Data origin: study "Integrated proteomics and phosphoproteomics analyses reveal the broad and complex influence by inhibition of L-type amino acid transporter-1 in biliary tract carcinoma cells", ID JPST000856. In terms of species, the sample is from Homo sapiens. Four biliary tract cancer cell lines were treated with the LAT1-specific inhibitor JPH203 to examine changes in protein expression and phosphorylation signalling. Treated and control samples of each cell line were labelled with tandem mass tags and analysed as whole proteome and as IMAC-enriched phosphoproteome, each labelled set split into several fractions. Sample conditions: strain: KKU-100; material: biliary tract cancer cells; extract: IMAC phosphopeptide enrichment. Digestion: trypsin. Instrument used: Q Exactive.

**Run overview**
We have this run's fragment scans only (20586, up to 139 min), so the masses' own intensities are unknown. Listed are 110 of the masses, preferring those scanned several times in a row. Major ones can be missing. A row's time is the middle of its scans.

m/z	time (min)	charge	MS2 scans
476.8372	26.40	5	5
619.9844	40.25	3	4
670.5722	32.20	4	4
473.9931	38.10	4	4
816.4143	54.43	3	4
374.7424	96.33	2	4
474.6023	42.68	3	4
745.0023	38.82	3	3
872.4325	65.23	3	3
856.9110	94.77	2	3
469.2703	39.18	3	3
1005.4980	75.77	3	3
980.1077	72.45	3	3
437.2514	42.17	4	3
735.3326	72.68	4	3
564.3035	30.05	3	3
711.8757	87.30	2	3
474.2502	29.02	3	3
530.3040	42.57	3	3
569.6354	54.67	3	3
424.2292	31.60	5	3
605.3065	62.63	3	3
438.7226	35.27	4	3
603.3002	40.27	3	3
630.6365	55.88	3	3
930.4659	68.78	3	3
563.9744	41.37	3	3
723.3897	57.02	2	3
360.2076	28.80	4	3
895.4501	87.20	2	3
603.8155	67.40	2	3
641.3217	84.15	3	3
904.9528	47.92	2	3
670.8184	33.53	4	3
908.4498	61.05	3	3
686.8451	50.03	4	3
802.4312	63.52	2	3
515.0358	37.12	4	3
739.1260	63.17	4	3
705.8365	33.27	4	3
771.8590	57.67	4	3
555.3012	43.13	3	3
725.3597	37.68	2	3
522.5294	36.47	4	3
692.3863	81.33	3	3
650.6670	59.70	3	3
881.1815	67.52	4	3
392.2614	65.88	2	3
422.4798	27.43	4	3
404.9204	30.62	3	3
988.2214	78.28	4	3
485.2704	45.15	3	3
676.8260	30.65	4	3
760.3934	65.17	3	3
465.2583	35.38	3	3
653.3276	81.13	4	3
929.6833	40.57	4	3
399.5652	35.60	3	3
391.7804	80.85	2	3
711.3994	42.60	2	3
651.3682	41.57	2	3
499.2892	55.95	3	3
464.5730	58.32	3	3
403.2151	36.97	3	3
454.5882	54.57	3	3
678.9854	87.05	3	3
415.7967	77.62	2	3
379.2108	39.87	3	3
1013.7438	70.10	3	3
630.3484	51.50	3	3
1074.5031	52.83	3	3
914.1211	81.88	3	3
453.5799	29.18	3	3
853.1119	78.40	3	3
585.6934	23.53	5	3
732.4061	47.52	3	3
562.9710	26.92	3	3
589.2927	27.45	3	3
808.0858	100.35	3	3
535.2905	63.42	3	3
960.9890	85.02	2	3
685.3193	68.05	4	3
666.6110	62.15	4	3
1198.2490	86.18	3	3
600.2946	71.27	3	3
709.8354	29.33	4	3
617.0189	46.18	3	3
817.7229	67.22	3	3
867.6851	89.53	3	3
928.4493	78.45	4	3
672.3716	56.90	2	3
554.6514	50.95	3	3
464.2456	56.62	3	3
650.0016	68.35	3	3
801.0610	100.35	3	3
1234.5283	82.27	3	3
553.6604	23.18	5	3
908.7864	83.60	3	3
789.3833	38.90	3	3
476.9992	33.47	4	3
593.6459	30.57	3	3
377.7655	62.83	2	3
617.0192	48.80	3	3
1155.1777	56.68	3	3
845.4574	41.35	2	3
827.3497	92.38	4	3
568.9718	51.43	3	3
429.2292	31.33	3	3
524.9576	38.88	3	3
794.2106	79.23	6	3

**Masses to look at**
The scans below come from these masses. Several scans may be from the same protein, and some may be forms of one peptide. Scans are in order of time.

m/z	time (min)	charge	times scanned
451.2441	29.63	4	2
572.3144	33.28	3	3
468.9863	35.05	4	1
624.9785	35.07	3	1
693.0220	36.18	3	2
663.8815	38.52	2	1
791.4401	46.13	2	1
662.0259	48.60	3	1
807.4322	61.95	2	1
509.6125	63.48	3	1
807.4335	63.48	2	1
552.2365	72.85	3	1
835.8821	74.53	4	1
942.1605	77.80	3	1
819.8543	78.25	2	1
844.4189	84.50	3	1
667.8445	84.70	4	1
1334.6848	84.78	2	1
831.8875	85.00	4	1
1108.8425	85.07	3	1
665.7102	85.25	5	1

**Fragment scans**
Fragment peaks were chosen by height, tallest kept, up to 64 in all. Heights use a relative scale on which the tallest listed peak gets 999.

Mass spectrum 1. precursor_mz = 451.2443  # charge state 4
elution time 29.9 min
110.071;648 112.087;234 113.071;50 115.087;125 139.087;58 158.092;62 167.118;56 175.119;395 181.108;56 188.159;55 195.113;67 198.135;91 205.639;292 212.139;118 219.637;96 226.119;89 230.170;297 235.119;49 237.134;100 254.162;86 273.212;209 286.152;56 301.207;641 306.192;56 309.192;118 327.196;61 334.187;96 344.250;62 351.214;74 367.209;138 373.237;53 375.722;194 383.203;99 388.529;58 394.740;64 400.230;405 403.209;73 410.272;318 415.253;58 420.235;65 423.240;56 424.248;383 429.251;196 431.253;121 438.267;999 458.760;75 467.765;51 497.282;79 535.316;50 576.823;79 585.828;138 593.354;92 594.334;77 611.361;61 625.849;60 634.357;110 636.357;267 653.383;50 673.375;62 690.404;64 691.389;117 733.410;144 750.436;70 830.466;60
Assignments: 175.12 is y1+ +R | 400.23 is y3+ +PQ | 653.38 is y5+ +PR | 327.20 is y5++ | 750.44 is y6+ +P | 375.72 is y6++ | 424.25 is y7++ +P | 301.21 is b1+ +(+229.16)-A | 438.27 is b2+ +H | 219.64 is b2++ | 535.32 is b3+ +P | 394.74 is b5++ +PR | 158.09 is y1-NH3+ | 286.15 is y2-NH3+ | 383.20 is y3-NH3+ | 636.36 is y5-NH3+ | 733.41 is y6-NH3+ | 367.21 is y6-NH3++ | 830.47 is y7-NH3+ | 458.76 is y8-H3PO4++ | 429.25 is b6-H3PO4++ | 273.21 is a1+ | 410.27 is a2+ | 167.12 is int(PP-CO) | 195.11 is int(PP) | 226.12 is int(PQ) | 235.12 is int(HP) | 254.16 is int(PR) | 351.21 is int(PPR) | 673.38 is int(PPPRPQ) | 110.07 is immonium H | 112.09 is immonium R-NH3 | 230.17 is whole tag
Possible sequences: {"(+229.16)-AHPPRS(+79.97)PPPRPQR": "high"}
Source protein: Leucine-rich repeat and fibronectin type-III domain-containing protein 4 (LRFN4, Q6PJG9)

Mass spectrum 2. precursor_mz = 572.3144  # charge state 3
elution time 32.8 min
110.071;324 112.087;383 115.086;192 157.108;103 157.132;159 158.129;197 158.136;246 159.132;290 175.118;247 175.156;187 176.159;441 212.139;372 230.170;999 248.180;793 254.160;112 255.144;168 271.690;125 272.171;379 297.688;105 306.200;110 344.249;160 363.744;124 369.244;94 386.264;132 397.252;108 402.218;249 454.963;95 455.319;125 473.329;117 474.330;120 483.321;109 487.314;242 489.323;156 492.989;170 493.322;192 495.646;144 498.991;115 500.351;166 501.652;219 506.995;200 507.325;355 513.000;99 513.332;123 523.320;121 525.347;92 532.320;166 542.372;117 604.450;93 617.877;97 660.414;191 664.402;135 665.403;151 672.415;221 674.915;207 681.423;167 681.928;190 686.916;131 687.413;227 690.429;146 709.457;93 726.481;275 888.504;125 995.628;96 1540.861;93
Assignments: 175.12 is y1+ +R | 272.17 is y2+ +P | 726.48 is y4+ +PK(+229.16) | 363.74 is y4++ | 542.37 is b2+ +(+229.16)-RR | 271.69 is b2++ | 157.11 is y1-H2O+ | 254.16 is y2-H2O+ | 255.14 is y2-NH3+ | 709.46 is y4-NH3+ | 525.35 is b2-NH3+ | 306.20 is b3-H3PO4++ | 112.09 is immonium R-NH3 | 230.17 is whole tag
Possible sequences: {"(+229.16)-RRS(+79.97)LS(+79.97)PK(+229.16)PR": "fairly high"}
Source protein: Serine/threonine-protein kinase PRP4 homolog (PRP4K, Q13523)

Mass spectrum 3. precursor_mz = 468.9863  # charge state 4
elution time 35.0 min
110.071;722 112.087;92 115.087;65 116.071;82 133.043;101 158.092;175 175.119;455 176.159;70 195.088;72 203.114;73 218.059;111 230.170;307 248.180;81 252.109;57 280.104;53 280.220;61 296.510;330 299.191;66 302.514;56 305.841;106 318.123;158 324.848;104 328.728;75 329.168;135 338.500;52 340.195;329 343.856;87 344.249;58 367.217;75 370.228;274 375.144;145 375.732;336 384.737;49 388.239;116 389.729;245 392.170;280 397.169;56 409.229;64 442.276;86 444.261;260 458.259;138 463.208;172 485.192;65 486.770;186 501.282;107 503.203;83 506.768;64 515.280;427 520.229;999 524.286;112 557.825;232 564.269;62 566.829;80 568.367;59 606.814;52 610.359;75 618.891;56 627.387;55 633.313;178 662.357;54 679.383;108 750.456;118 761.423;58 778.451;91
Assignments: 175.12 is y1+ +R | 392.17 is y3+ +GC(+57.02) | 463.21 is y4+ +A | 520.23 is y5+ +G | 633.31 is y6+ +L | 610.36 is b3+ +(+229.16)-RSH | 338.50 is b6+++ +S(+79.97)VH | 564.27 is b8++ +GG | 158.09 is y1-NH3+ | 318.12 is y2-NH3+ | 375.14 is y3-NH3+ | 503.20 is y5-NH3+ | 679.38 is b4-H3PO4+ | 340.20 is b4-H3PO4++ | 778.45 is b5-H3PO4+ | 389.73 is b5-H3PO4++ | 458.26 is b6-H3PO4++ | 486.77 is b7-H3PO4++ | 515.28 is b8-H3PO4++ | 195.09 is int(HG) | 218.06 is int(GC(+57.02)) | 252.11 is int(HGG) | 110.07 is immonium H | 112.09 is immonium R-NH3 | 133.04 is immonium C(cam) | 230.17 is whole tag
Possible sequences: {"(+229.16)-RSHS(+79.97)VHGGLLGAGC(+57.02)R": "fairly high", "(+229.16)-RS(+79.97)HSVHGGLLGAGC(+57.02)R": "very low"}
Source protein: Leucine-rich repeat and fibronectin type-III domain-containing protein 4 (LRFN4, Q6PJG9)

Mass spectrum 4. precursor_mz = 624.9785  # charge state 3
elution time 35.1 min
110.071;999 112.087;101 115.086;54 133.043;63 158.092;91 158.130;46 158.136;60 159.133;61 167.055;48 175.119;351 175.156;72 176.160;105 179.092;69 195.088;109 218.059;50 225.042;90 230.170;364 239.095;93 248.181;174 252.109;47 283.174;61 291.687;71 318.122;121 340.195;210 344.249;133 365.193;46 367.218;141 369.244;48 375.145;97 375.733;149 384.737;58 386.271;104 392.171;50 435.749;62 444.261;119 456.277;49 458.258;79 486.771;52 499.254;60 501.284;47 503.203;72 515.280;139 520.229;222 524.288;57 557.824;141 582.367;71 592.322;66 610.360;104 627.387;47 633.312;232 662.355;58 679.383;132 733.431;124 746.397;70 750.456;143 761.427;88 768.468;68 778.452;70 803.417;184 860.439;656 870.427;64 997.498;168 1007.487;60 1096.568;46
Same neutral mass as scan 3, at another charge and at about the same time. The peaks in common include scan 3's b3+, y1+, y3+, y5+ and y6+.
Assignments: 175.12 is y1+ +R | 392.17 is y3+ +GC(+57.02) | 520.23 is y5+ +GA | 633.31 is y6+ +L | 746.40 is y7+ +L | 803.42 is y8+ +G | 860.44 is y9+ +G | 997.50 is y10+ +H | 499.25 is y10++ | 1096.57 is y11+ +V | 386.27 is b1+ +(+229.16)-R | 610.36 is b3+ +SH | 158.09 is y1-NH3+ | 318.12 is y2-NH3+ | 375.15 is y3-NH3+ | 503.20 is y5-NH3+ | 365.19 is y7-NH3++ | 456.28 is b2-NH3+ | 679.38 is b4-H3PO4+ | 340.20 is b4-H3PO4++ | 778.45 is b5-H3PO4+ | 458.26 is b6-H3PO4++ | 486.77 is b7-H3PO4++ | 515.28 is b8-H3PO4++ | 582.37 is a3+ | 592.32 is precursor-H3PO4+++ | 195.09 is int(HG) | 218.06 is int(GC(+57.02)) | 252.11 is int(HGG) | 110.07 is immonium H | 112.09 is immonium R-NH3 | 133.04 is immonium C(cam) | 230.17 is whole tag
Possible sequences: {"(+229.16)-RSHS(+79.97)VHGGLLGAGC(+57.02)R": "high"}
Source protein: Leucine-rich repeat and fibronectin type-III domain-containing protein 4 (LRFN4, Q6PJG9)

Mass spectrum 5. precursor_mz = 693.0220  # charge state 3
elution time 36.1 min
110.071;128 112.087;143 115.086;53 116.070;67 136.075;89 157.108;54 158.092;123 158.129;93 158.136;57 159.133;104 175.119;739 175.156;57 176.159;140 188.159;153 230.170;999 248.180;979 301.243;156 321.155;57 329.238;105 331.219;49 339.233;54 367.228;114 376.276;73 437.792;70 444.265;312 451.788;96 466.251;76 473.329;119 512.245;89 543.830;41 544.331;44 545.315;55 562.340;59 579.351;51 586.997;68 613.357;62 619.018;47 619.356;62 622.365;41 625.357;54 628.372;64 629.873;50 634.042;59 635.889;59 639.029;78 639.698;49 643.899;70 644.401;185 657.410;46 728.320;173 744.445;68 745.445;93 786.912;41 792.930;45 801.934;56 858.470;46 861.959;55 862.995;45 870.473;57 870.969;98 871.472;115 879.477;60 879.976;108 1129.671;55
Assignments: 175.12 is y1+ +R | 331.22 is y2+ +R | 329.24 is b1+ +(+229.16)-V | 444.27 is b2+ +D | 545.32 is b3+ +T | 451.79 is b4++ +K(+229.16) | 543.83 is b6++ +PS | 579.35 is b7++ +A | 629.87 is b8++ +T | 157.11 is y1-H2O+ | 158.09 is y1-NH3+ | 301.24 is a1+ | 112.09 is immonium R-NH3 | 230.17 is whole tag | 544.33 is b6++ iso1
Possible sequences: {"(+229.16)-VDTK(+229.16)PSATSS(+79.97)SM(+15.99)RR": "very low", "(+229.16)-VDTK(+229.16)PSATSSS(+79.97)M(+15.99)RR": "very low", "(+229.16)-VDTK(+229.16)PSATS(+79.97)SSM(+15.99)RR": "very low", "(+229.16)-VDTK(+229.16)PSAT(+79.97)SSSM(+15.99)RR": "very low"}
Source protein: Solute carrier family 45 member 4 (SLC45A4, Q5BKX6)

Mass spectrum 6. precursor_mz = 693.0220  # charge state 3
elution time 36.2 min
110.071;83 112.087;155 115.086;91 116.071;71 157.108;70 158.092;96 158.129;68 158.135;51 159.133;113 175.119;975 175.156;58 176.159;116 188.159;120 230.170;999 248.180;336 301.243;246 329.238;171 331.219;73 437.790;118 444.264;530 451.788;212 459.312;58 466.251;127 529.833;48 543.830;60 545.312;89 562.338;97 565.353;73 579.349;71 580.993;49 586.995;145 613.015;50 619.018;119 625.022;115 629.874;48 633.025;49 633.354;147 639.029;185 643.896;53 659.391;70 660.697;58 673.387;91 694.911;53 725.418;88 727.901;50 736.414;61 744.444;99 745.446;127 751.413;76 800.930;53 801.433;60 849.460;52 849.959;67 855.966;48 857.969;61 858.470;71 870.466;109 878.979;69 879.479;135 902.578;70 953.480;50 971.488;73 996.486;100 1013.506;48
Assignments: 175.12 is y1+ +R | 331.22 is y2+ +R | 329.24 is b1+ +(+229.16)-V | 444.26 is b2+ +D | 545.31 is b3+ +T | 451.79 is b4++ +K(+229.16) | 543.83 is b6++ +PS | 579.35 is b7++ +A | 629.87 is b8++ +T | 673.39 is b9++ +S | 157.11 is y1-H2O+ | 158.09 is y1-NH3+ | 751.41 is b11-H3PO4++ | 301.24 is a1+ | 112.09 is immonium R-NH3 | 230.17 is whole tag
Possible sequences: {"(+229.16)-VDTK(+229.16)PSATSSS(+79.97)M(+15.99)RR": "low", "(+229.16)-VDTK(+229.16)PSATSS(+79.97)SM(+15.99)RR": "very low", "(+229.16)-VDTK(+229.16)PSATS(+79.97)SSM(+15.99)RR": "very low"}
Source protein: Solute carrier family 45 member 4 (SLC45A4, Q5BKX6)

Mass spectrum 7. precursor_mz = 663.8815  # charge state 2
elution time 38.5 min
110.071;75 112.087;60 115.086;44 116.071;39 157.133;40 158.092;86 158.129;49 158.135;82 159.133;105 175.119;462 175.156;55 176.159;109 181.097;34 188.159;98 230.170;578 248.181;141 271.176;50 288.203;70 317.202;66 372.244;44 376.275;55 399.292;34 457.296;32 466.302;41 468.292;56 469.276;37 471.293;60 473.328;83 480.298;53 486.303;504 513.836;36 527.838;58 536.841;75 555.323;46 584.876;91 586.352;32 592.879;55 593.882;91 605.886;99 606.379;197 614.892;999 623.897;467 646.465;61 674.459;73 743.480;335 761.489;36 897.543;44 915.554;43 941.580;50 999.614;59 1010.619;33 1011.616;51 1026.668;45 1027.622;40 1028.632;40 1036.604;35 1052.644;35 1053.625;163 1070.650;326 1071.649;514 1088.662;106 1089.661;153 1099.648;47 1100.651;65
Assignments: 175.12 is y1+ +R | 288.20 is y2+ +L | 486.30 is y4+ +PT | 317.20 is b1+ +(+229.16)-S | 674.46 is b2+ +K(+229.16) | 158.09 is y1-NH3+ | 271.18 is y2-NH3+ | 468.29 is y4-H2O+ | 469.28 is y4-NH3+ | 555.32 is y5-H3PO4+ | 743.48 is b3-H3PO4+ | 941.58 is b5-H3PO4+ | 471.29 is b5-H3PO4++ | 527.84 is b6-H3PO4++ | 646.47 is a2+ | 614.89 is precursor-H3PO4++ | 112.09 is immonium R-NH3 | 230.17 is whole tag
Possible sequences: {"(+229.16)-SK(+229.16)S(+79.97)PTLR": "high"}
Source protein: Serine/threonine-protein kinase PRP4 homolog (PRP4K, Q13523)

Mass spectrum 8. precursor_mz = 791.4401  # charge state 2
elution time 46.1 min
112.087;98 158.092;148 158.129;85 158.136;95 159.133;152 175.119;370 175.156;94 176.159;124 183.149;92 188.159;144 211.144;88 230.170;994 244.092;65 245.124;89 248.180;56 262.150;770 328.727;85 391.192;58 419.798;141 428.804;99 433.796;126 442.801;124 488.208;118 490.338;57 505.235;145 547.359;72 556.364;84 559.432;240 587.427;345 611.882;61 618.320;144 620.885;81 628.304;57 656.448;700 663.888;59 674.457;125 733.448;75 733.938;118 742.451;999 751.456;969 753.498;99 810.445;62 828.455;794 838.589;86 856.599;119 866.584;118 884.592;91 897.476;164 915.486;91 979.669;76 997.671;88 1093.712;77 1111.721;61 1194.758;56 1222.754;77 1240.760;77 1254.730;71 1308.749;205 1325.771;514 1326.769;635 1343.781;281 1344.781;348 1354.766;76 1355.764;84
Assignments: 175.12 is y1+ +R | 262.15 is y2+ +S | 391.19 is y3+ +E | 505.24 is y4+ +N | 618.32 is y5+ +I | 828.46 is y7+ +PI | 587.43 is b1+ +(+229.16)-K(+229.16) | 158.09 is y1-NH3+ | 245.12 is y2-NH3+ | 488.21 is y4-NH3+ | 810.45 is y7-H2O+ | 897.48 is y8-H3PO4+ | 656.45 is b2-H3PO4+ | 753.50 is b3-H3PO4+ | 866.58 is b4-H3PO4+ | 433.80 is b4-H3PO4++ | 979.67 is b5-H3PO4+ | 490.34 is b5-H3PO4++ | 1093.71 is b6-H3PO4+ | 547.36 is b6-H3PO4++ | 1222.75 is b7-H3PO4+ | 611.88 is b7-H3PO4++ | 559.43 is a1+ | 742.45 is precursor-H3PO4++ | 183.15 is int(PI-CO) | 211.14 is int(PI) | 244.09 is int(NE) | 112.09 is immonium R-NH3 | 230.17 is whole tag
Possible sequences: {"(+229.16)-K(+229.16)S(+79.97)PIINESR": "high"}
Source protein: Serine/threonine-protein kinase PRP4 homolog (PRP4K, Q13523)

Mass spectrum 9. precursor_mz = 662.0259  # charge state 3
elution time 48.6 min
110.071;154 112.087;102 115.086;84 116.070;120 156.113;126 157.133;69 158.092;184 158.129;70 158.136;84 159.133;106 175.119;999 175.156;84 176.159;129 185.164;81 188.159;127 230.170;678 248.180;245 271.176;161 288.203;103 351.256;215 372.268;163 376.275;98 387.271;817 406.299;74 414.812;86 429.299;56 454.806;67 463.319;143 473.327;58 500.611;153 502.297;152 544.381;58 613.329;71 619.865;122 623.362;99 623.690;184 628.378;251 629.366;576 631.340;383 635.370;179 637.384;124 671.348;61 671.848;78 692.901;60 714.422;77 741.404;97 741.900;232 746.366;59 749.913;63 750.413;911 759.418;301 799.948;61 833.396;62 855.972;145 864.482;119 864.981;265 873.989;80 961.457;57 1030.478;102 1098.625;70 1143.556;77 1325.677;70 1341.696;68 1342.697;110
Assignments: 175.12 is y1+ +R | 288.20 is y2+ +I | 387.27 is y3+ +V | 502.30 is y4+ +D | 631.34 is y5+ +E | 746.37 is y6+ +D | 833.40 is y7+ +S | 961.46 is y8+ +Q | 372.27 is b2++ +(+229.16)-K(+229.16)R | 158.09 is y1-NH3+ | 271.18 is y2-NH3+ | 613.33 is y5-H2O+ | 1030.48 is y9-H3PO4+ | 1143.56 is y10-H3PO4+ | 463.32 is b4-H3PO4++ | 628.38 is b7-H3PO4++ | 692.90 is b8-H3PO4++ | 750.41 is b9-H3PO4++ | 799.95 is b10-H3PO4++ | 629.37 is precursor-H3PO4+++ | 112.09 is immonium R-NH3 | 230.17 is whole tag
Possible sequences: {"(+229.16)-K(+229.16)RLS(+79.97)QSDEDVIR": "high"}
Source protein: WD repeat-containing protein 26 (WDR26, Q9H7D7)

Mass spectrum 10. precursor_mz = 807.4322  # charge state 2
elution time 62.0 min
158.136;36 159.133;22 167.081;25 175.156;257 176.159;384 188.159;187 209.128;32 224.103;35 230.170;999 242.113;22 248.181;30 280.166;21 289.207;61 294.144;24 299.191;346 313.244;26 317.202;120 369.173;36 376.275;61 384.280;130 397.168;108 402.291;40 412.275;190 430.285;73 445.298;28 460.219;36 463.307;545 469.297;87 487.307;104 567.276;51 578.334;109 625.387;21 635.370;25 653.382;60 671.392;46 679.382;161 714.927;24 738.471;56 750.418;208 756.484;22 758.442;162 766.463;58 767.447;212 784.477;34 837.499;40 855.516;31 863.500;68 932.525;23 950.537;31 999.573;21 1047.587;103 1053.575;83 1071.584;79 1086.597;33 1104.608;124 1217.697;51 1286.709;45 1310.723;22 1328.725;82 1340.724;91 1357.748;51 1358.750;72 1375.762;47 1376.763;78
Assignments: 463.31 is y2+ +K(+229.16)S | 578.33 is y3+ +D | 679.38 is y4+ +T | 750.42 is y5+ +A | 863.50 is y6+ +L | 950.54 is y7+ +S | 1047.59 is y8+ +P | 1104.61 is y9+ +G | 1217.70 is y10+ +L | 397.17 is b1+ +(+229.16)-S(+79.97) | 567.28 is b3+ +LG | 445.30 is y2-H2O+ | 932.53 is y7-H2O+ | 1086.60 is y9-H2O+ | 412.28 is b2-H3PO4+ | 469.30 is b3-H3PO4+ | 653.38 is b5-H3PO4+ | 766.46 is b6-H3PO4+ | 837.50 is b7-H3PO4+ | 1053.58 is b9-H3PO4+ | 369.17 is a1+ | 758.44 is precursor-H3PO4++ | 224.10 is int(GPS-H2O) | 242.11 is int(GPS) | 230.17 is whole tag
Possible sequences: {"(+229.16)-S(+79.97)LGPSLATDK(+229.16)S": "high"}
Source protein: Thioredoxin-related transmembrane protein 1 (TMX1, Q9H3N1)

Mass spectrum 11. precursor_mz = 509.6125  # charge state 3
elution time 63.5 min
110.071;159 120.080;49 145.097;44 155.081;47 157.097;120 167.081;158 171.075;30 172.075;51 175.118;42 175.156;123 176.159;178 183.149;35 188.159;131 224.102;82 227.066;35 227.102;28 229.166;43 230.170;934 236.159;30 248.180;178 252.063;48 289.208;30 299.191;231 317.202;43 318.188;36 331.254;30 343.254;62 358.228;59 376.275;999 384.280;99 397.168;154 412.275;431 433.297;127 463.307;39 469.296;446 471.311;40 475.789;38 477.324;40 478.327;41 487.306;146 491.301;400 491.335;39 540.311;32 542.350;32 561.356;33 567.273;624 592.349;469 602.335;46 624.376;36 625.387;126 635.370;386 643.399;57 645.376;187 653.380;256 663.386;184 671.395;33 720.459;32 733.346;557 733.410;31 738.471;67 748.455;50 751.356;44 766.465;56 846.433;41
Against scan 10, this peptide measures about 87.03 Da lighter. The peaks in common include scan 10's b1+ and b3+. Moved by the same mass: scan 10's y2+ to 376.28 (y1+ here), y3+ to 491.30 (y2+ here), y4+ to 592.35 (y3+ here), y5+ to 663.39 (y4+ here).
Assignments: 376.28 is y1+ +K(+229.16) | 491.30 is y2+ +D | 592.35 is y3+ +T | 663.39 is y4+ +A | 397.17 is b1+ +(+229.16)-S(+79.97) | 567.27 is b3+ +LG | 751.36 is b5+ +PS | 645.38 is y4-H2O+ | 412.28 is b2-H3PO4+ | 469.30 is b3-H3PO4+ | 653.38 is b5-H3PO4+ | 733.35 is b5-H2O+ | 766.47 is b6-H3PO4+ | 846.43 is b6-H2O+ | 155.08 is int(GP) | 230.17 is whole tag
Possible sequences: {"(+229.16)-S(+79.97)LGPSLATDK(+229.16)": "high"}
Source protein: Thioredoxin-related transmembrane protein 1 (TMX1, Q9H3N1)

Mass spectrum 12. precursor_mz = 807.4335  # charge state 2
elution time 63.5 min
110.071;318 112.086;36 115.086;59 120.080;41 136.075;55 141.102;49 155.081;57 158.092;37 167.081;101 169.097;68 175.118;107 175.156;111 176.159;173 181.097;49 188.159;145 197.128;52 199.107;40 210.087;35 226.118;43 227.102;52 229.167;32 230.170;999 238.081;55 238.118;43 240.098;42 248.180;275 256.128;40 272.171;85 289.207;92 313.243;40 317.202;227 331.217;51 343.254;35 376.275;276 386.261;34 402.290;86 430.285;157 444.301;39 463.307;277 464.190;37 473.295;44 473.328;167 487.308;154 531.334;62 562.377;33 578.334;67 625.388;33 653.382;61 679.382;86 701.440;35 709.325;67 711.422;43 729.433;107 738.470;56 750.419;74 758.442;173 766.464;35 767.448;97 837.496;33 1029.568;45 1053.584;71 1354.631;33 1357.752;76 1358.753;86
Same precursor as scan 10, but 2 min later. A modification may sit on another residue here, which would move the fragments between the two sites. Recurring here: scan 10's y2+, y3+, y4+ and y5+.
Assignments: 463.31 is y2+ +K(+229.16)S | 578.33 is y3+ +D | 679.38 is y4+ +T | 750.42 is y5+ +A | 317.20 is b1+ +(+229.16)-S | 430.29 is b2+ +L | 487.31 is b3+ +G | 1029.57 is y8-H3PO4+ | 653.38 is b5-H3PO4+ | 766.46 is b6-H3PO4+ | 837.50 is b7-H3PO4+ | 1053.58 is b9-H3PO4+ | 289.21 is a1+ | 402.29 is a2+ | 758.44 is precursor-H3PO4++ | 230.17 is whole tag
Possible sequences: {"(+229.16)-SLGPS(+79.97)LATDK(+229.16)S": "high"}
Source protein: Thioredoxin-related transmembrane protein 1 (TMX1, Q9H3N1)

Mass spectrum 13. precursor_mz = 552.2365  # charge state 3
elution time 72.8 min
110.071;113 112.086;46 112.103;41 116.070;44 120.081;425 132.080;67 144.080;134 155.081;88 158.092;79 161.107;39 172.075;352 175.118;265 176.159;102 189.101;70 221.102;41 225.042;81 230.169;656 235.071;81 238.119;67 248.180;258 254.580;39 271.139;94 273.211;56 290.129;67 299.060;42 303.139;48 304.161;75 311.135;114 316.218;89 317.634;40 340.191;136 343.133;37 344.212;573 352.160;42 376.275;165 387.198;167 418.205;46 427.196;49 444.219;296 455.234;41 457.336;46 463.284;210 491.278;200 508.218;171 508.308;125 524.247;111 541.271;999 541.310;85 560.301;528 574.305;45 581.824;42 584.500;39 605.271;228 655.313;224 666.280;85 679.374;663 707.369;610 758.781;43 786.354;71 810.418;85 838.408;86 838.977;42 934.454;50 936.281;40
Assignments: 175.12 is y1+ +R | 304.16 is y2+ +E | 508.22 is y4+ +GM(+15.99) | 605.27 is y5+ +P | 303.14 is y5++ | 344.21 is b1+ +(+229.16)-N | 491.28 is b2+ +F | 158.09 is y1-NH3+ | 387.20 is y3-CH4SO+ | 444.22 is y4-CH4SO+ | 541.27 is y5-CH4SO+ | 271.14 is y5-CH4SO++ | 655.31 is y6-CH4SO+ | 786.35 is y7-CH4SO+ | 560.30 is b3-H3PO4+ | 707.37 is b4-H3PO4+ | 838.41 is b5-H3PO4+ | 316.22 is a1+ | 463.28 is a2+ | 112.09 is immonium R-NH3 | 120.08 is immonium F | 230.17 is whole tag
Possible sequences: {"(+229.16)-NFS(+79.97)FMNPGM(+15.99)ER": "high"}
Source protein: Protein kinase C theta type (PRKCQ, Q04759)

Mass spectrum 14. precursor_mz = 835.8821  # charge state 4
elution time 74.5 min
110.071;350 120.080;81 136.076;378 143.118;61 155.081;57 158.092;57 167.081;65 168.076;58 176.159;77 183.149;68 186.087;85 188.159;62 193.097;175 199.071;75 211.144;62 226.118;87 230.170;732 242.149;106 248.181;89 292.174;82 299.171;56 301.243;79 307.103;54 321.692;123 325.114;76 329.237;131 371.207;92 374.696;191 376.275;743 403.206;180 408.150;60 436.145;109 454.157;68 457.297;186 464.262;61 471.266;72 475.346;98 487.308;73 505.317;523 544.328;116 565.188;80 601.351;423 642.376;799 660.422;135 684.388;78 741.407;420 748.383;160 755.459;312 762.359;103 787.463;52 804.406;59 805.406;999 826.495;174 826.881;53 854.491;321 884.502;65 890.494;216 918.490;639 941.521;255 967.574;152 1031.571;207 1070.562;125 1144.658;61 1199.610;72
Assignments: 376.28 is y1+ +K(+229.16) | 505.32 is y2+ +E | 642.38 is y3+ +H | 321.69 is y3++ | 755.46 is y4+ +I | 884.50 is y5+ +E | 941.52 is y6+ +G | 471.27 is y6++ | 1070.56 is y7+ +E | 1199.61 is y8+ +E | 329.24 is b1+ +(+229.16)-V | 457.30 is b2+ +Q | 544.33 is b3+ +S | 601.35 is b4+ +G | 748.38 is b5+ +M(+15.99) | 805.41 is b6+ +G | 918.49 is b7+ +L | 1031.57 is b8+ +I | 1144.66 is b9+ +L | 487.31 is y2-H2O+ | 684.39 is b5-CH4SO+ | 741.41 is b6-CH4SO+ | 854.49 is b7-CH4SO+ | 967.57 is b8-CH4SO+ | 301.24 is a1+ | 890.49 is a7+ | 158.09 is int(QG-CO) | 186.09 is int(QG) | 242.15 is int(LQ) | 299.17 is int(LQG) | 110.07 is immonium H | 136.08 is immonium Y | 230.17 is whole tag
Possible sequences: {"(+229.16)-VQSGM(+15.99)GLILQGY(+79.97)ES(+79.97)GSEEEGEIHEK(+229.16)": "very low", "(+229.16)-VQSGM(+15.99)GLILQGYES(+79.97)GS(+79.97)EEEGEIHEK(+229.16)": "very low", "(+229.16)-VQSGM(+15.99)GLILQGY(+79.97)ESGS(+79.97)EEEGEIHEK(+229.16)": "very low"}
Source protein: Serine/threonine-protein kinase PRP4 homolog (PRP4K, Q13523)

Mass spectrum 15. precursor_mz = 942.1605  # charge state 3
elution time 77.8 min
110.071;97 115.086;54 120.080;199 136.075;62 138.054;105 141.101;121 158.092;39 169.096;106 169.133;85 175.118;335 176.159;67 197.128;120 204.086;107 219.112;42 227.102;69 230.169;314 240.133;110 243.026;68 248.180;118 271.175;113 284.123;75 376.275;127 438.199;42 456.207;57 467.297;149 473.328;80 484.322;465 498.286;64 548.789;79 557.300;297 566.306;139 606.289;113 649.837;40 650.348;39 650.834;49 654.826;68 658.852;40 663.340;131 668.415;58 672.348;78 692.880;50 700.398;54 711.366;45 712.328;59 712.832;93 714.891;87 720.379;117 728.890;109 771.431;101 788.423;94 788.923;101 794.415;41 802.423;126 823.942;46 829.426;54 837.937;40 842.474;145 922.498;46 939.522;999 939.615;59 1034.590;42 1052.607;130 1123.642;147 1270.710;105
Assignments: 175.12 is y1+ +R | 484.32 is y4+ +PVI | 700.40 is y6+ +SE | 771.43 is y7+ +A | 842.47 is y8+ +A | 939.52 is y9+ +P | 1052.61 is y10+ +L | 1123.64 is y11+ +A | 1270.71 is y12+ +F | 606.29 is b9++ | 158.09 is y1-NH3+ | 271.18 is y2-NH3+ | 467.30 is y4-NH3+ | 922.50 is y9-NH3+ | 1034.59 is y10-H2O+ | 668.42 is b4-H2O+ | 557.30 is b9-H3PO4++ | 672.35 is b11-H3PO4++ | 712.33 is b11-H2O++ | 728.89 is b12-H3PO4++ | 802.42 is b13-H3PO4++ | 837.94 is b14-H3PO4++ | 141.10 is int(PA-CO) | 169.10 is int(PA) | 169.13 is int(PV-CO) | 197.13 is int(PV) | 219.11 is int(FA) | 227.10 is int(EP) | 240.13 is int(PAA) | 456.21 is int(PAASE) | 120.08 is immonium F | 230.17 is whole tag | 712.83 is b11-H2O++ iso1
Possible sequences: {"(+229.16)-RRGSSGS(+79.97)VDETLFALPAASEPVIR": "very low", "(+229.16)-RRGS(+79.97)SGSVDETLFALPAASEPVIR": "very low", "(+229.16)-RRGSS(+79.97)GSVDETLFALPAASEPVIR": "very low", "(+229.16)-RRGSSGSVDET(+79.97)LFALPAASEPVIR": "very low"}
Source protein: Reticulon-4 (RTN4, Q9NQC3)

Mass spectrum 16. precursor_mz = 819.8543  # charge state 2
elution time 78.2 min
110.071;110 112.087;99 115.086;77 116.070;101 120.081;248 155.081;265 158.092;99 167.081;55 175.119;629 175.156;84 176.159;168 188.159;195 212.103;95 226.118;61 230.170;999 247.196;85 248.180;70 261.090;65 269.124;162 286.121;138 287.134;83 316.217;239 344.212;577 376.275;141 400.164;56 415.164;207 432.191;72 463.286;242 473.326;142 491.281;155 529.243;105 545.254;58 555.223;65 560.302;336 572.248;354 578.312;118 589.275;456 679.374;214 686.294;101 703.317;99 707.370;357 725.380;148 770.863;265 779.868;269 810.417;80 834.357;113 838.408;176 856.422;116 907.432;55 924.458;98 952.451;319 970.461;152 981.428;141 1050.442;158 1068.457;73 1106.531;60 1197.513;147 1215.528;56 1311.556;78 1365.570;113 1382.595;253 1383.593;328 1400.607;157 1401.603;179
Compared with scan 13, this peptide measures about 15.99 Da lighter. Recurring here: scan 13's b1+, b2+ and y1+. Shifted by that mass: that scan's y5+ to 589.28.
Assignments: 175.12 is y1+ +R | 589.28 is y5+ | 703.32 is y6+ +N | 834.36 is y7+ +M | 981.43 is y8+ +F | 344.21 is b1+ +(+229.16)-N | 491.28 is b2+ +F | 158.09 is y1-NH3+ | 287.13 is y2-NH3+ | 572.25 is y5-NH3+ | 686.29 is y6-NH3+ | 1197.51 is y10-H3PO4+ | 560.30 is b3-H3PO4+ | 707.37 is b4-H3PO4+ | 838.41 is b5-H3PO4+ | 952.45 is b6-H3PO4+ | 1106.53 is b8-H3PO4+ | 316.22 is a1+ | 463.29 is a2+ | 770.86 is precursor-H3PO4++ | 155.08 is int(PG) | 212.10 is int(NP) | 261.09 is int(ME) | 269.12 is int(NPG) | 286.12 is int(PGM) | 400.16 is int(MNPG) | 415.16 is int(PGME) | 112.09 is immonium R-NH3 | 120.08 is immonium F | 230.17 is whole tag
Possible sequences: {"(+229.16)-NFS(+79.97)FMNPGMER": "high"}
Source protein: Protein kinase C theta type (PRKCQ, Q04759)

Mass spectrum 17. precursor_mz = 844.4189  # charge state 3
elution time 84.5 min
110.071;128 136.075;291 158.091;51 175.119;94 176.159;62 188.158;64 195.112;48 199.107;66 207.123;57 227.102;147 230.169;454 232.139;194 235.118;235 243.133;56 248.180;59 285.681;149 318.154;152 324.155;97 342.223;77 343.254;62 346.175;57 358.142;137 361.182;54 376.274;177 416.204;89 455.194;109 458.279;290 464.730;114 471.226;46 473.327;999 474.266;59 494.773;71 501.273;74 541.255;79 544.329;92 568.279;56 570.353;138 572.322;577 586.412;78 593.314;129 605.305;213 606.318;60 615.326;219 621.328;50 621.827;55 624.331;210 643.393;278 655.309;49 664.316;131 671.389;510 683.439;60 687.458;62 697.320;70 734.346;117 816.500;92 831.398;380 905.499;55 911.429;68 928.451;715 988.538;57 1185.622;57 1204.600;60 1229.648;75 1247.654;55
Assignments: 175.12 is y1+ +R | 232.14 is y2+ +G | 361.18 is y3+ +E | 474.27 is y4+ +I | 605.31 is y5+ +M | 734.35 is y6+ +E | 831.40 is y7+ +P | 416.20 is y7++ | 928.45 is y8+ +P | 464.73 is y8++ | 1204.60 is y10+ +YL | 471.23 is b5++ | 664.32 is b9++ | 158.09 is y1-NH3+ | 911.43 is y8-NH3+ | 570.35 is b3-H3PO4+ | 285.68 is b3-H3PO4++ | 683.44 is b4-H3PO4+ | 342.22 is b4-H3PO4++ | 501.27 is b7-H3PO4++ | 541.26 is b7-H2O++ | 1229.65 is b9-H3PO4+ | 615.33 is b9-H3PO4++ | 655.31 is b9-H2O++ | 324.16 is int(PPE) | 358.14 is int(PEM) | 455.19 is int(PPEM) | 568.28 is int(PPEMI) | 697.32 is int(PPEMIE) | 136.08 is immonium Y | 230.17 is whole tag
Possible sequences: {"(+229.16)-RTT(+79.97)LC(+57.02)GTLDYLPPEMIEGR": "low", "(+229.16)-RT(+79.97)TLC(+57.02)GTLDYLPPEMIEGR": "very low"}
Source protein: Aurora kinase A (AURKA, O14965)

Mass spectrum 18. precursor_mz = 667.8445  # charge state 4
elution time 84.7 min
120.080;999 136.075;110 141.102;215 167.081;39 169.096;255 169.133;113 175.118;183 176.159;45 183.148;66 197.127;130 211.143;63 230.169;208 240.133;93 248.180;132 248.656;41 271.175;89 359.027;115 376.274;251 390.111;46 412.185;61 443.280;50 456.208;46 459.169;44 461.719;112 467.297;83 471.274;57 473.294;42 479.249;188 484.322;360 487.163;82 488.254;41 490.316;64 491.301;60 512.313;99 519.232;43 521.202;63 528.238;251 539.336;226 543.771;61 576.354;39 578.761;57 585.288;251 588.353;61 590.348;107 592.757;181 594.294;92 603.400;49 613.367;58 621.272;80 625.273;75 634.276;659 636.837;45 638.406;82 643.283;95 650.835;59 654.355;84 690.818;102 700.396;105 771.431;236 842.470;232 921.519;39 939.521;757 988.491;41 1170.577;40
Assignments: 175.12 is y1+ +R | 484.32 is y4+ +PVI | 613.37 is y5+ +E | 700.40 is y6+ +S | 771.43 is y7+ +A | 842.47 is y8+ +A | 939.52 is y9+ +P | 528.24 is b8++ | 592.76 is b9++ +E | 643.28 is b10++ +T | 271.18 is y2-NH3+ | 467.30 is y4-NH3+ | 921.52 is y9-H2O+ | 512.31 is b3-H2O+ | 412.19 is b6-H2O++ | 461.72 is b7-H2O++ | 479.25 is b8-H3PO4++ | 519.23 is b8-H2O++ | 543.77 is b9-H3PO4++ | 594.29 is b10-H3PO4++ | 634.28 is b10-H2O++ | 650.84 is b11-H3PO4++ | 690.82 is b11-H2O++ | 141.10 is int(PA-CO) | 169.10 is int(PA) | 169.13 is int(PV-CO) | 183.15 is int(LP-CO) | 197.13 is int(PV) | 211.14 is int(LP) | 240.13 is int(PAA) | 456.21 is int(PAASE) | 120.08 is immonium F | 230.17 is whole tag
Possible sequences: {"(+229.16)-RGSSGS(+79.97)VDETLFALPAASEPVIR": "very low", "(+229.16)-RGS(+79.97)SGSVDETLFALPAASEPVIR": "very low", "(+229.16)-RGSS(+79.97)GSVDETLFALPAASEPVIR": "very low"}
Source protein: Reticulon-4 (RTN4, Q9NQC3)

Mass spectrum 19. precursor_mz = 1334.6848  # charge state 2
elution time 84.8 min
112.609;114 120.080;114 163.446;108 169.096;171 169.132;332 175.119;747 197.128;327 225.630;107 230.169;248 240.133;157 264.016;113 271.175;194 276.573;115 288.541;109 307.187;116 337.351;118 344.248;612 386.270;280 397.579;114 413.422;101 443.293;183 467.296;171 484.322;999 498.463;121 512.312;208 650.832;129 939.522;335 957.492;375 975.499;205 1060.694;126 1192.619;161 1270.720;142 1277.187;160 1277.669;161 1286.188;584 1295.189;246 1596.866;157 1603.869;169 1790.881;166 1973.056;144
Assignments: 175.12 is y1+ +R | 484.32 is y4+ +PVI | 939.52 is y9+ | 1270.72 is y12+ +FAL | 386.27 is b1+ +(+229.16)-R | 443.29 is b2+ +G | 271.18 is y2-NH3+ | 467.30 is y4-NH3+ | 1596.87 is y15-NH3+ | 512.31 is b3-H3PO4+ | 957.49 is b8-H3PO4+ | 650.83 is b11-H3PO4++ | 169.10 is int(PA) | 169.13 is int(PV-CO) | 197.13 is int(PV) | 240.13 is int(PAA) | 120.08 is immonium F | 230.17 is whole tag
Possible sequences: {"(+229.16)-RGS(+79.97)SGSVDETLFALPAASEPVIR": "low", "(+229.16)-RGSSGSVDET(+79.97)LFALPAASEPVIR": "very low", "(+229.16)-RGSSGS(+79.97)VDETLFALPAASEPVIR": "very low", "(+229.16)-RGSS(+79.97)GSVDETLFALPAASEPVIR": "very low"}
Source protein: Reticulon-4 (RTN4, Q9NQC3)

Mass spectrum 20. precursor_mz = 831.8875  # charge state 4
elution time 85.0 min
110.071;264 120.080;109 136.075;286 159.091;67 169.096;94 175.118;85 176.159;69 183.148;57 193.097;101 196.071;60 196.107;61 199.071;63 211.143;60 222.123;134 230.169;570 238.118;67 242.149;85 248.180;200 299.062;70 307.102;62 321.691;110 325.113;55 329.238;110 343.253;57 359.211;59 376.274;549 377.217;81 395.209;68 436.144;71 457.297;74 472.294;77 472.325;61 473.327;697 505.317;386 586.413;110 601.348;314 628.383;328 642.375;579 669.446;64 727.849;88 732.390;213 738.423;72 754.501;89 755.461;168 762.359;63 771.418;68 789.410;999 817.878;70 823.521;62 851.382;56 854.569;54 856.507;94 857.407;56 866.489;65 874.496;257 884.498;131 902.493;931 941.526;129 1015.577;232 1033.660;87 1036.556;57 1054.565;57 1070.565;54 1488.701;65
Assignments: 376.27 is y1+ +K(+229.16) | 505.32 is y2+ +E | 642.38 is y3+ +H | 321.69 is y3++ | 755.46 is y4+ +I | 884.50 is y5+ +E | 941.53 is y6+ +G | 1070.57 is y7+ +E | 329.24 is b1+ +(+229.16)-V | 457.30 is b2+ +Q | 601.35 is b4+ +SG | 732.39 is b5+ +M | 789.41 is b6+ +G | 902.49 is b7+ +L | 1015.58 is b8+ +I | 866.49 is y5-H2O+ | 727.85 is y11-H3PO4++ | 874.50 is a7+ | 242.15 is int(LQ) | 110.07 is immonium H | 136.08 is immonium Y | 230.17 is whole tag
Possible sequences: {"(+229.16)-VQSGMGLILQGYES(+79.97)GS(+79.97)EEEGEIHEK(+229.16)": "medium", "(+229.16)-VQSGMGLILQGY(+79.97)ESGS(+79.97)EEEGEIHEK(+229.16)": "very low"}
Source protein: Serine/threonine-protein kinase PRP4 homolog (PRP4K, Q13523)

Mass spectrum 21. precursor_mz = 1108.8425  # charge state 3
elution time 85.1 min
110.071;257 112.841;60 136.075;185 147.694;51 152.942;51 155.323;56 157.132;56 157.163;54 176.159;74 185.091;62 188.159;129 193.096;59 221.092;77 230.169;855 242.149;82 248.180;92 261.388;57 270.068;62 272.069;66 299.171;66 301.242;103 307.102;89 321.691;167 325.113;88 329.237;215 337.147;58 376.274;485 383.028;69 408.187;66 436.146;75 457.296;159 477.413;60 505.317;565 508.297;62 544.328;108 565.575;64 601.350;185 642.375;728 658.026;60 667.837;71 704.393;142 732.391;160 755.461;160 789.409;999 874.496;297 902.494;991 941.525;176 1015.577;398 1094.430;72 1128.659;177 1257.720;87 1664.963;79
Assignments: 376.27 is y1+ +K(+229.16) | 505.32 is y2+ +E | 642.38 is y3+ +H | 321.69 is y3++ | 755.46 is y4+ +I | 941.53 is y6+ +GE | 329.24 is b1+ +(+229.16)-V | 457.30 is b2+ +Q | 544.33 is b3+ +S | 601.35 is b4+ +G | 732.39 is b5+ +M | 789.41 is b6+ +G | 902.49 is b7+ +L | 1015.58 is b8+ +I | 1128.66 is b9+ +L | 301.24 is a1+ | 704.39 is a5+ | 874.50 is a7+ | 193.10 is int(GY-CO) | 221.09 is int(GY) | 242.15 is int(LQ) | 299.17 is int(LQG) | 110.07 is immonium H | 136.08 is immonium Y | 230.17 is whole tag
Possible sequences: {"(+229.16)-VQSGMGLILQGYES(+79.97)GS(+79.97)EEEGEIHEK(+229.16)": "low", "(+229.16)-VQSGMGLILQGY(+79.97)ES(+79.97)GSEEEGEIHEK(+229.16)": "very low", "(+229.16)-VQSGMGLILQGY(+79.97)ESGS(+79.97)EEEGEIHEK(+229.16)": "very low"}
Source protein: Serine/threonine-protein kinase PRP4 homolog (PRP4K, Q13523)

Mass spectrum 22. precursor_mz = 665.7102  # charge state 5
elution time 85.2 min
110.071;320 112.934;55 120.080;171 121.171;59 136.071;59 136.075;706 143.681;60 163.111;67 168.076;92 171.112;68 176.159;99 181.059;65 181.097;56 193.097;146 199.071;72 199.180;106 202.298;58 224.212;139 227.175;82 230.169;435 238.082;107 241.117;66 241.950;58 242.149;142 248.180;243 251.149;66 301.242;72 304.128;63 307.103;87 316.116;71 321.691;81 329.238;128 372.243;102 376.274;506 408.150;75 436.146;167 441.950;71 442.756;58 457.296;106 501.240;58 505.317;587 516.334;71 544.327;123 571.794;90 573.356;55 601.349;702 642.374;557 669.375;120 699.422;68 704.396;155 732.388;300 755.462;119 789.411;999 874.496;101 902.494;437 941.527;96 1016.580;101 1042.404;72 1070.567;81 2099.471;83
Assignments: 376.27 is y1+ +K(+229.16) | 505.32 is y2+ +E | 642.37 is y3+ +H | 321.69 is y3++ | 755.46 is y4+ +I | 442.76 is y5++ +E | 941.53 is y6+ +G | 1070.57 is y7+ +E | 329.24 is b1+ +(+229.16)-V | 457.30 is b2+ +Q | 544.33 is b3+ +S | 601.35 is b4+ +G | 732.39 is b5+ +M | 789.41 is b6+ +G | 902.49 is b7+ +L | 301.24 is a1+ | 516.33 is a3+ | 573.36 is a4+ | 704.40 is a5+ | 874.50 is a7+ | 171.11 is int(GL) | 199.18 is int(LI-CO) | 227.18 is int(LI) | 242.15 is int(LQ) | 251.15 is int(IH) | 316.12 is int(EEG) | 110.07 is immonium H | 136.08 is immonium Y | 230.17 is whole tag
Possible sequences: {"(+229.16)-VQSGMGLILQGYES(+79.97)GS(+79.97)EEEGEIHEK(+229.16)": "low", "(+229.16)-VQSGMGLILQGY(+79.97)ES(+79.97)GSEEEGEIHEK(+229.16)": "very low", "(+229.16)-VQSGMGLILQGY(+79.97)ESGS(+79.97)EEEGEIHEK(+229.16)": "very low"}
Source protein: Serine/threonine-protein kinase PRP4 homolog (PRP4K, Q13523)

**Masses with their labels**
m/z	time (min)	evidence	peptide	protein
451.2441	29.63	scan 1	(+229.16)-AHPPRS(+79.97)PPPRPQR	LRFN4
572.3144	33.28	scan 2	(+229.16)-RRS(+79.97)LS(+79.97)PK(+229.16)PR	PRP4K
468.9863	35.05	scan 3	(+229.16)-RSHS(+79.97)VHGGLLGAGC(+57.02)R (site uncertain)	LRFN4
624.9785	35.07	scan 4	(+229.16)-RSHS(+79.97)VHGGLLGAGC(+57.02)R	LRFN4
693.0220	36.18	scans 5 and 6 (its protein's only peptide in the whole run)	(+229.16)-VDTK(+229.16)PSATSSS(+79.97)M(+15.99)RR (site uncertain)	SLC45A4 (rests on one peptide)
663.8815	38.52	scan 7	(+229.16)-SK(+229.16)S(+79.97)PTLR	PRP4K
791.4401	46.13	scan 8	(+229.16)-K(+229.16)S(+79.97)PIINESR	PRP4K
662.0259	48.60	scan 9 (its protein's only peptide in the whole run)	(+229.16)-K(+229.16)RLS(+79.97)QSDEDVIR	WDR26 (rests on one peptide)
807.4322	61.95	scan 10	(+229.16)-S(+79.97)LGPSLATDK(+229.16)S	TMX1
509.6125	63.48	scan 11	(+229.16)-S(+79.97)LGPSLATDK(+229.16)	TMX1
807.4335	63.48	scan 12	(+229.16)-SLGPS(+79.97)LATDK(+229.16)S	TMX1
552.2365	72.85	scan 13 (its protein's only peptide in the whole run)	(+229.16)-NFS(+79.97)FMNPGM(+15.99)ER	PRKCQ (rests on one peptide)
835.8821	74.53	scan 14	(+229.16)-VQSGM(+15.99)GLILQGY(+79.97)ES(+79.97)GSEEEGEIHEK(+229.16) (site uncertain)	PRP4K
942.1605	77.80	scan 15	(+229.16)-RRGSSGS(+79.97)VDETLFALPAASEPVIR (site uncertain)	RTN4
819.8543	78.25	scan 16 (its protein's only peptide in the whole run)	(+229.16)-NFS(+79.97)FMNPGMER	PRKCQ (rests on one peptide)
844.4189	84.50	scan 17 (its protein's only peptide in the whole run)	(+229.16)-RTT(+79.97)LC(+57.02)GTLDYLPPEMIEGR (site uncertain)	AURKA (rests on one peptide)
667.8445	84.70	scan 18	(+229.16)-RGSSGS(+79.97)VDETLFALPAASEPVIR (site uncertain)	RTN4
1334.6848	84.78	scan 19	(+229.16)-RGS(+79.97)SGSVDETLFALPAASEPVIR (site uncertain)	RTN4
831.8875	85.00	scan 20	(+229.16)-VQSGMGLILQGYES(+79.97)GS(+79.97)EEEGEIHEK(+229.16) (site uncertain)	PRP4K
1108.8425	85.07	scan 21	(+229.16)-VQSGMGLILQGYES(+79.97)GS(+79.97)EEEGEIHEK(+229.16) (site uncertain)	PRP4K
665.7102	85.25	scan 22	(+229.16)-VQSGMGLILQGYES(+79.97)GS(+79.97)EEEGEIHEK(+229.16) (site uncertain)	PRP4K

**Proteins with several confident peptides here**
- Scans 1, 3 and 4: 2 peptides of Leucine-rich repeat and fibronectin type-III domain-containing protein 4 (LRFN4, Q6PJG9). These scans cover residues 570-582 and 607-621 of its 635 residues.
- Scans 2, 7, 8, 14, 20, 21 and 22: 4 peptides of Serine/threonine-protein kinase PRP4 homolog (PRP4K, Q13523). These scans cover residues 129-153, 239-245, 276-284 and 352-360 of its 1007 residues.
- Scans 10, 11 and 12: 2 peptides of Thioredoxin-related transmembrane protein 1 (TMX1, Q9H3N1). These scans cover residues 270-280 of its 280 residues.
- Scans 15, 18 and 19: 2 peptides of Reticulon-4 (RTN4, Q9NQC3). These scans cover residues 178-201 of its 1192 residues.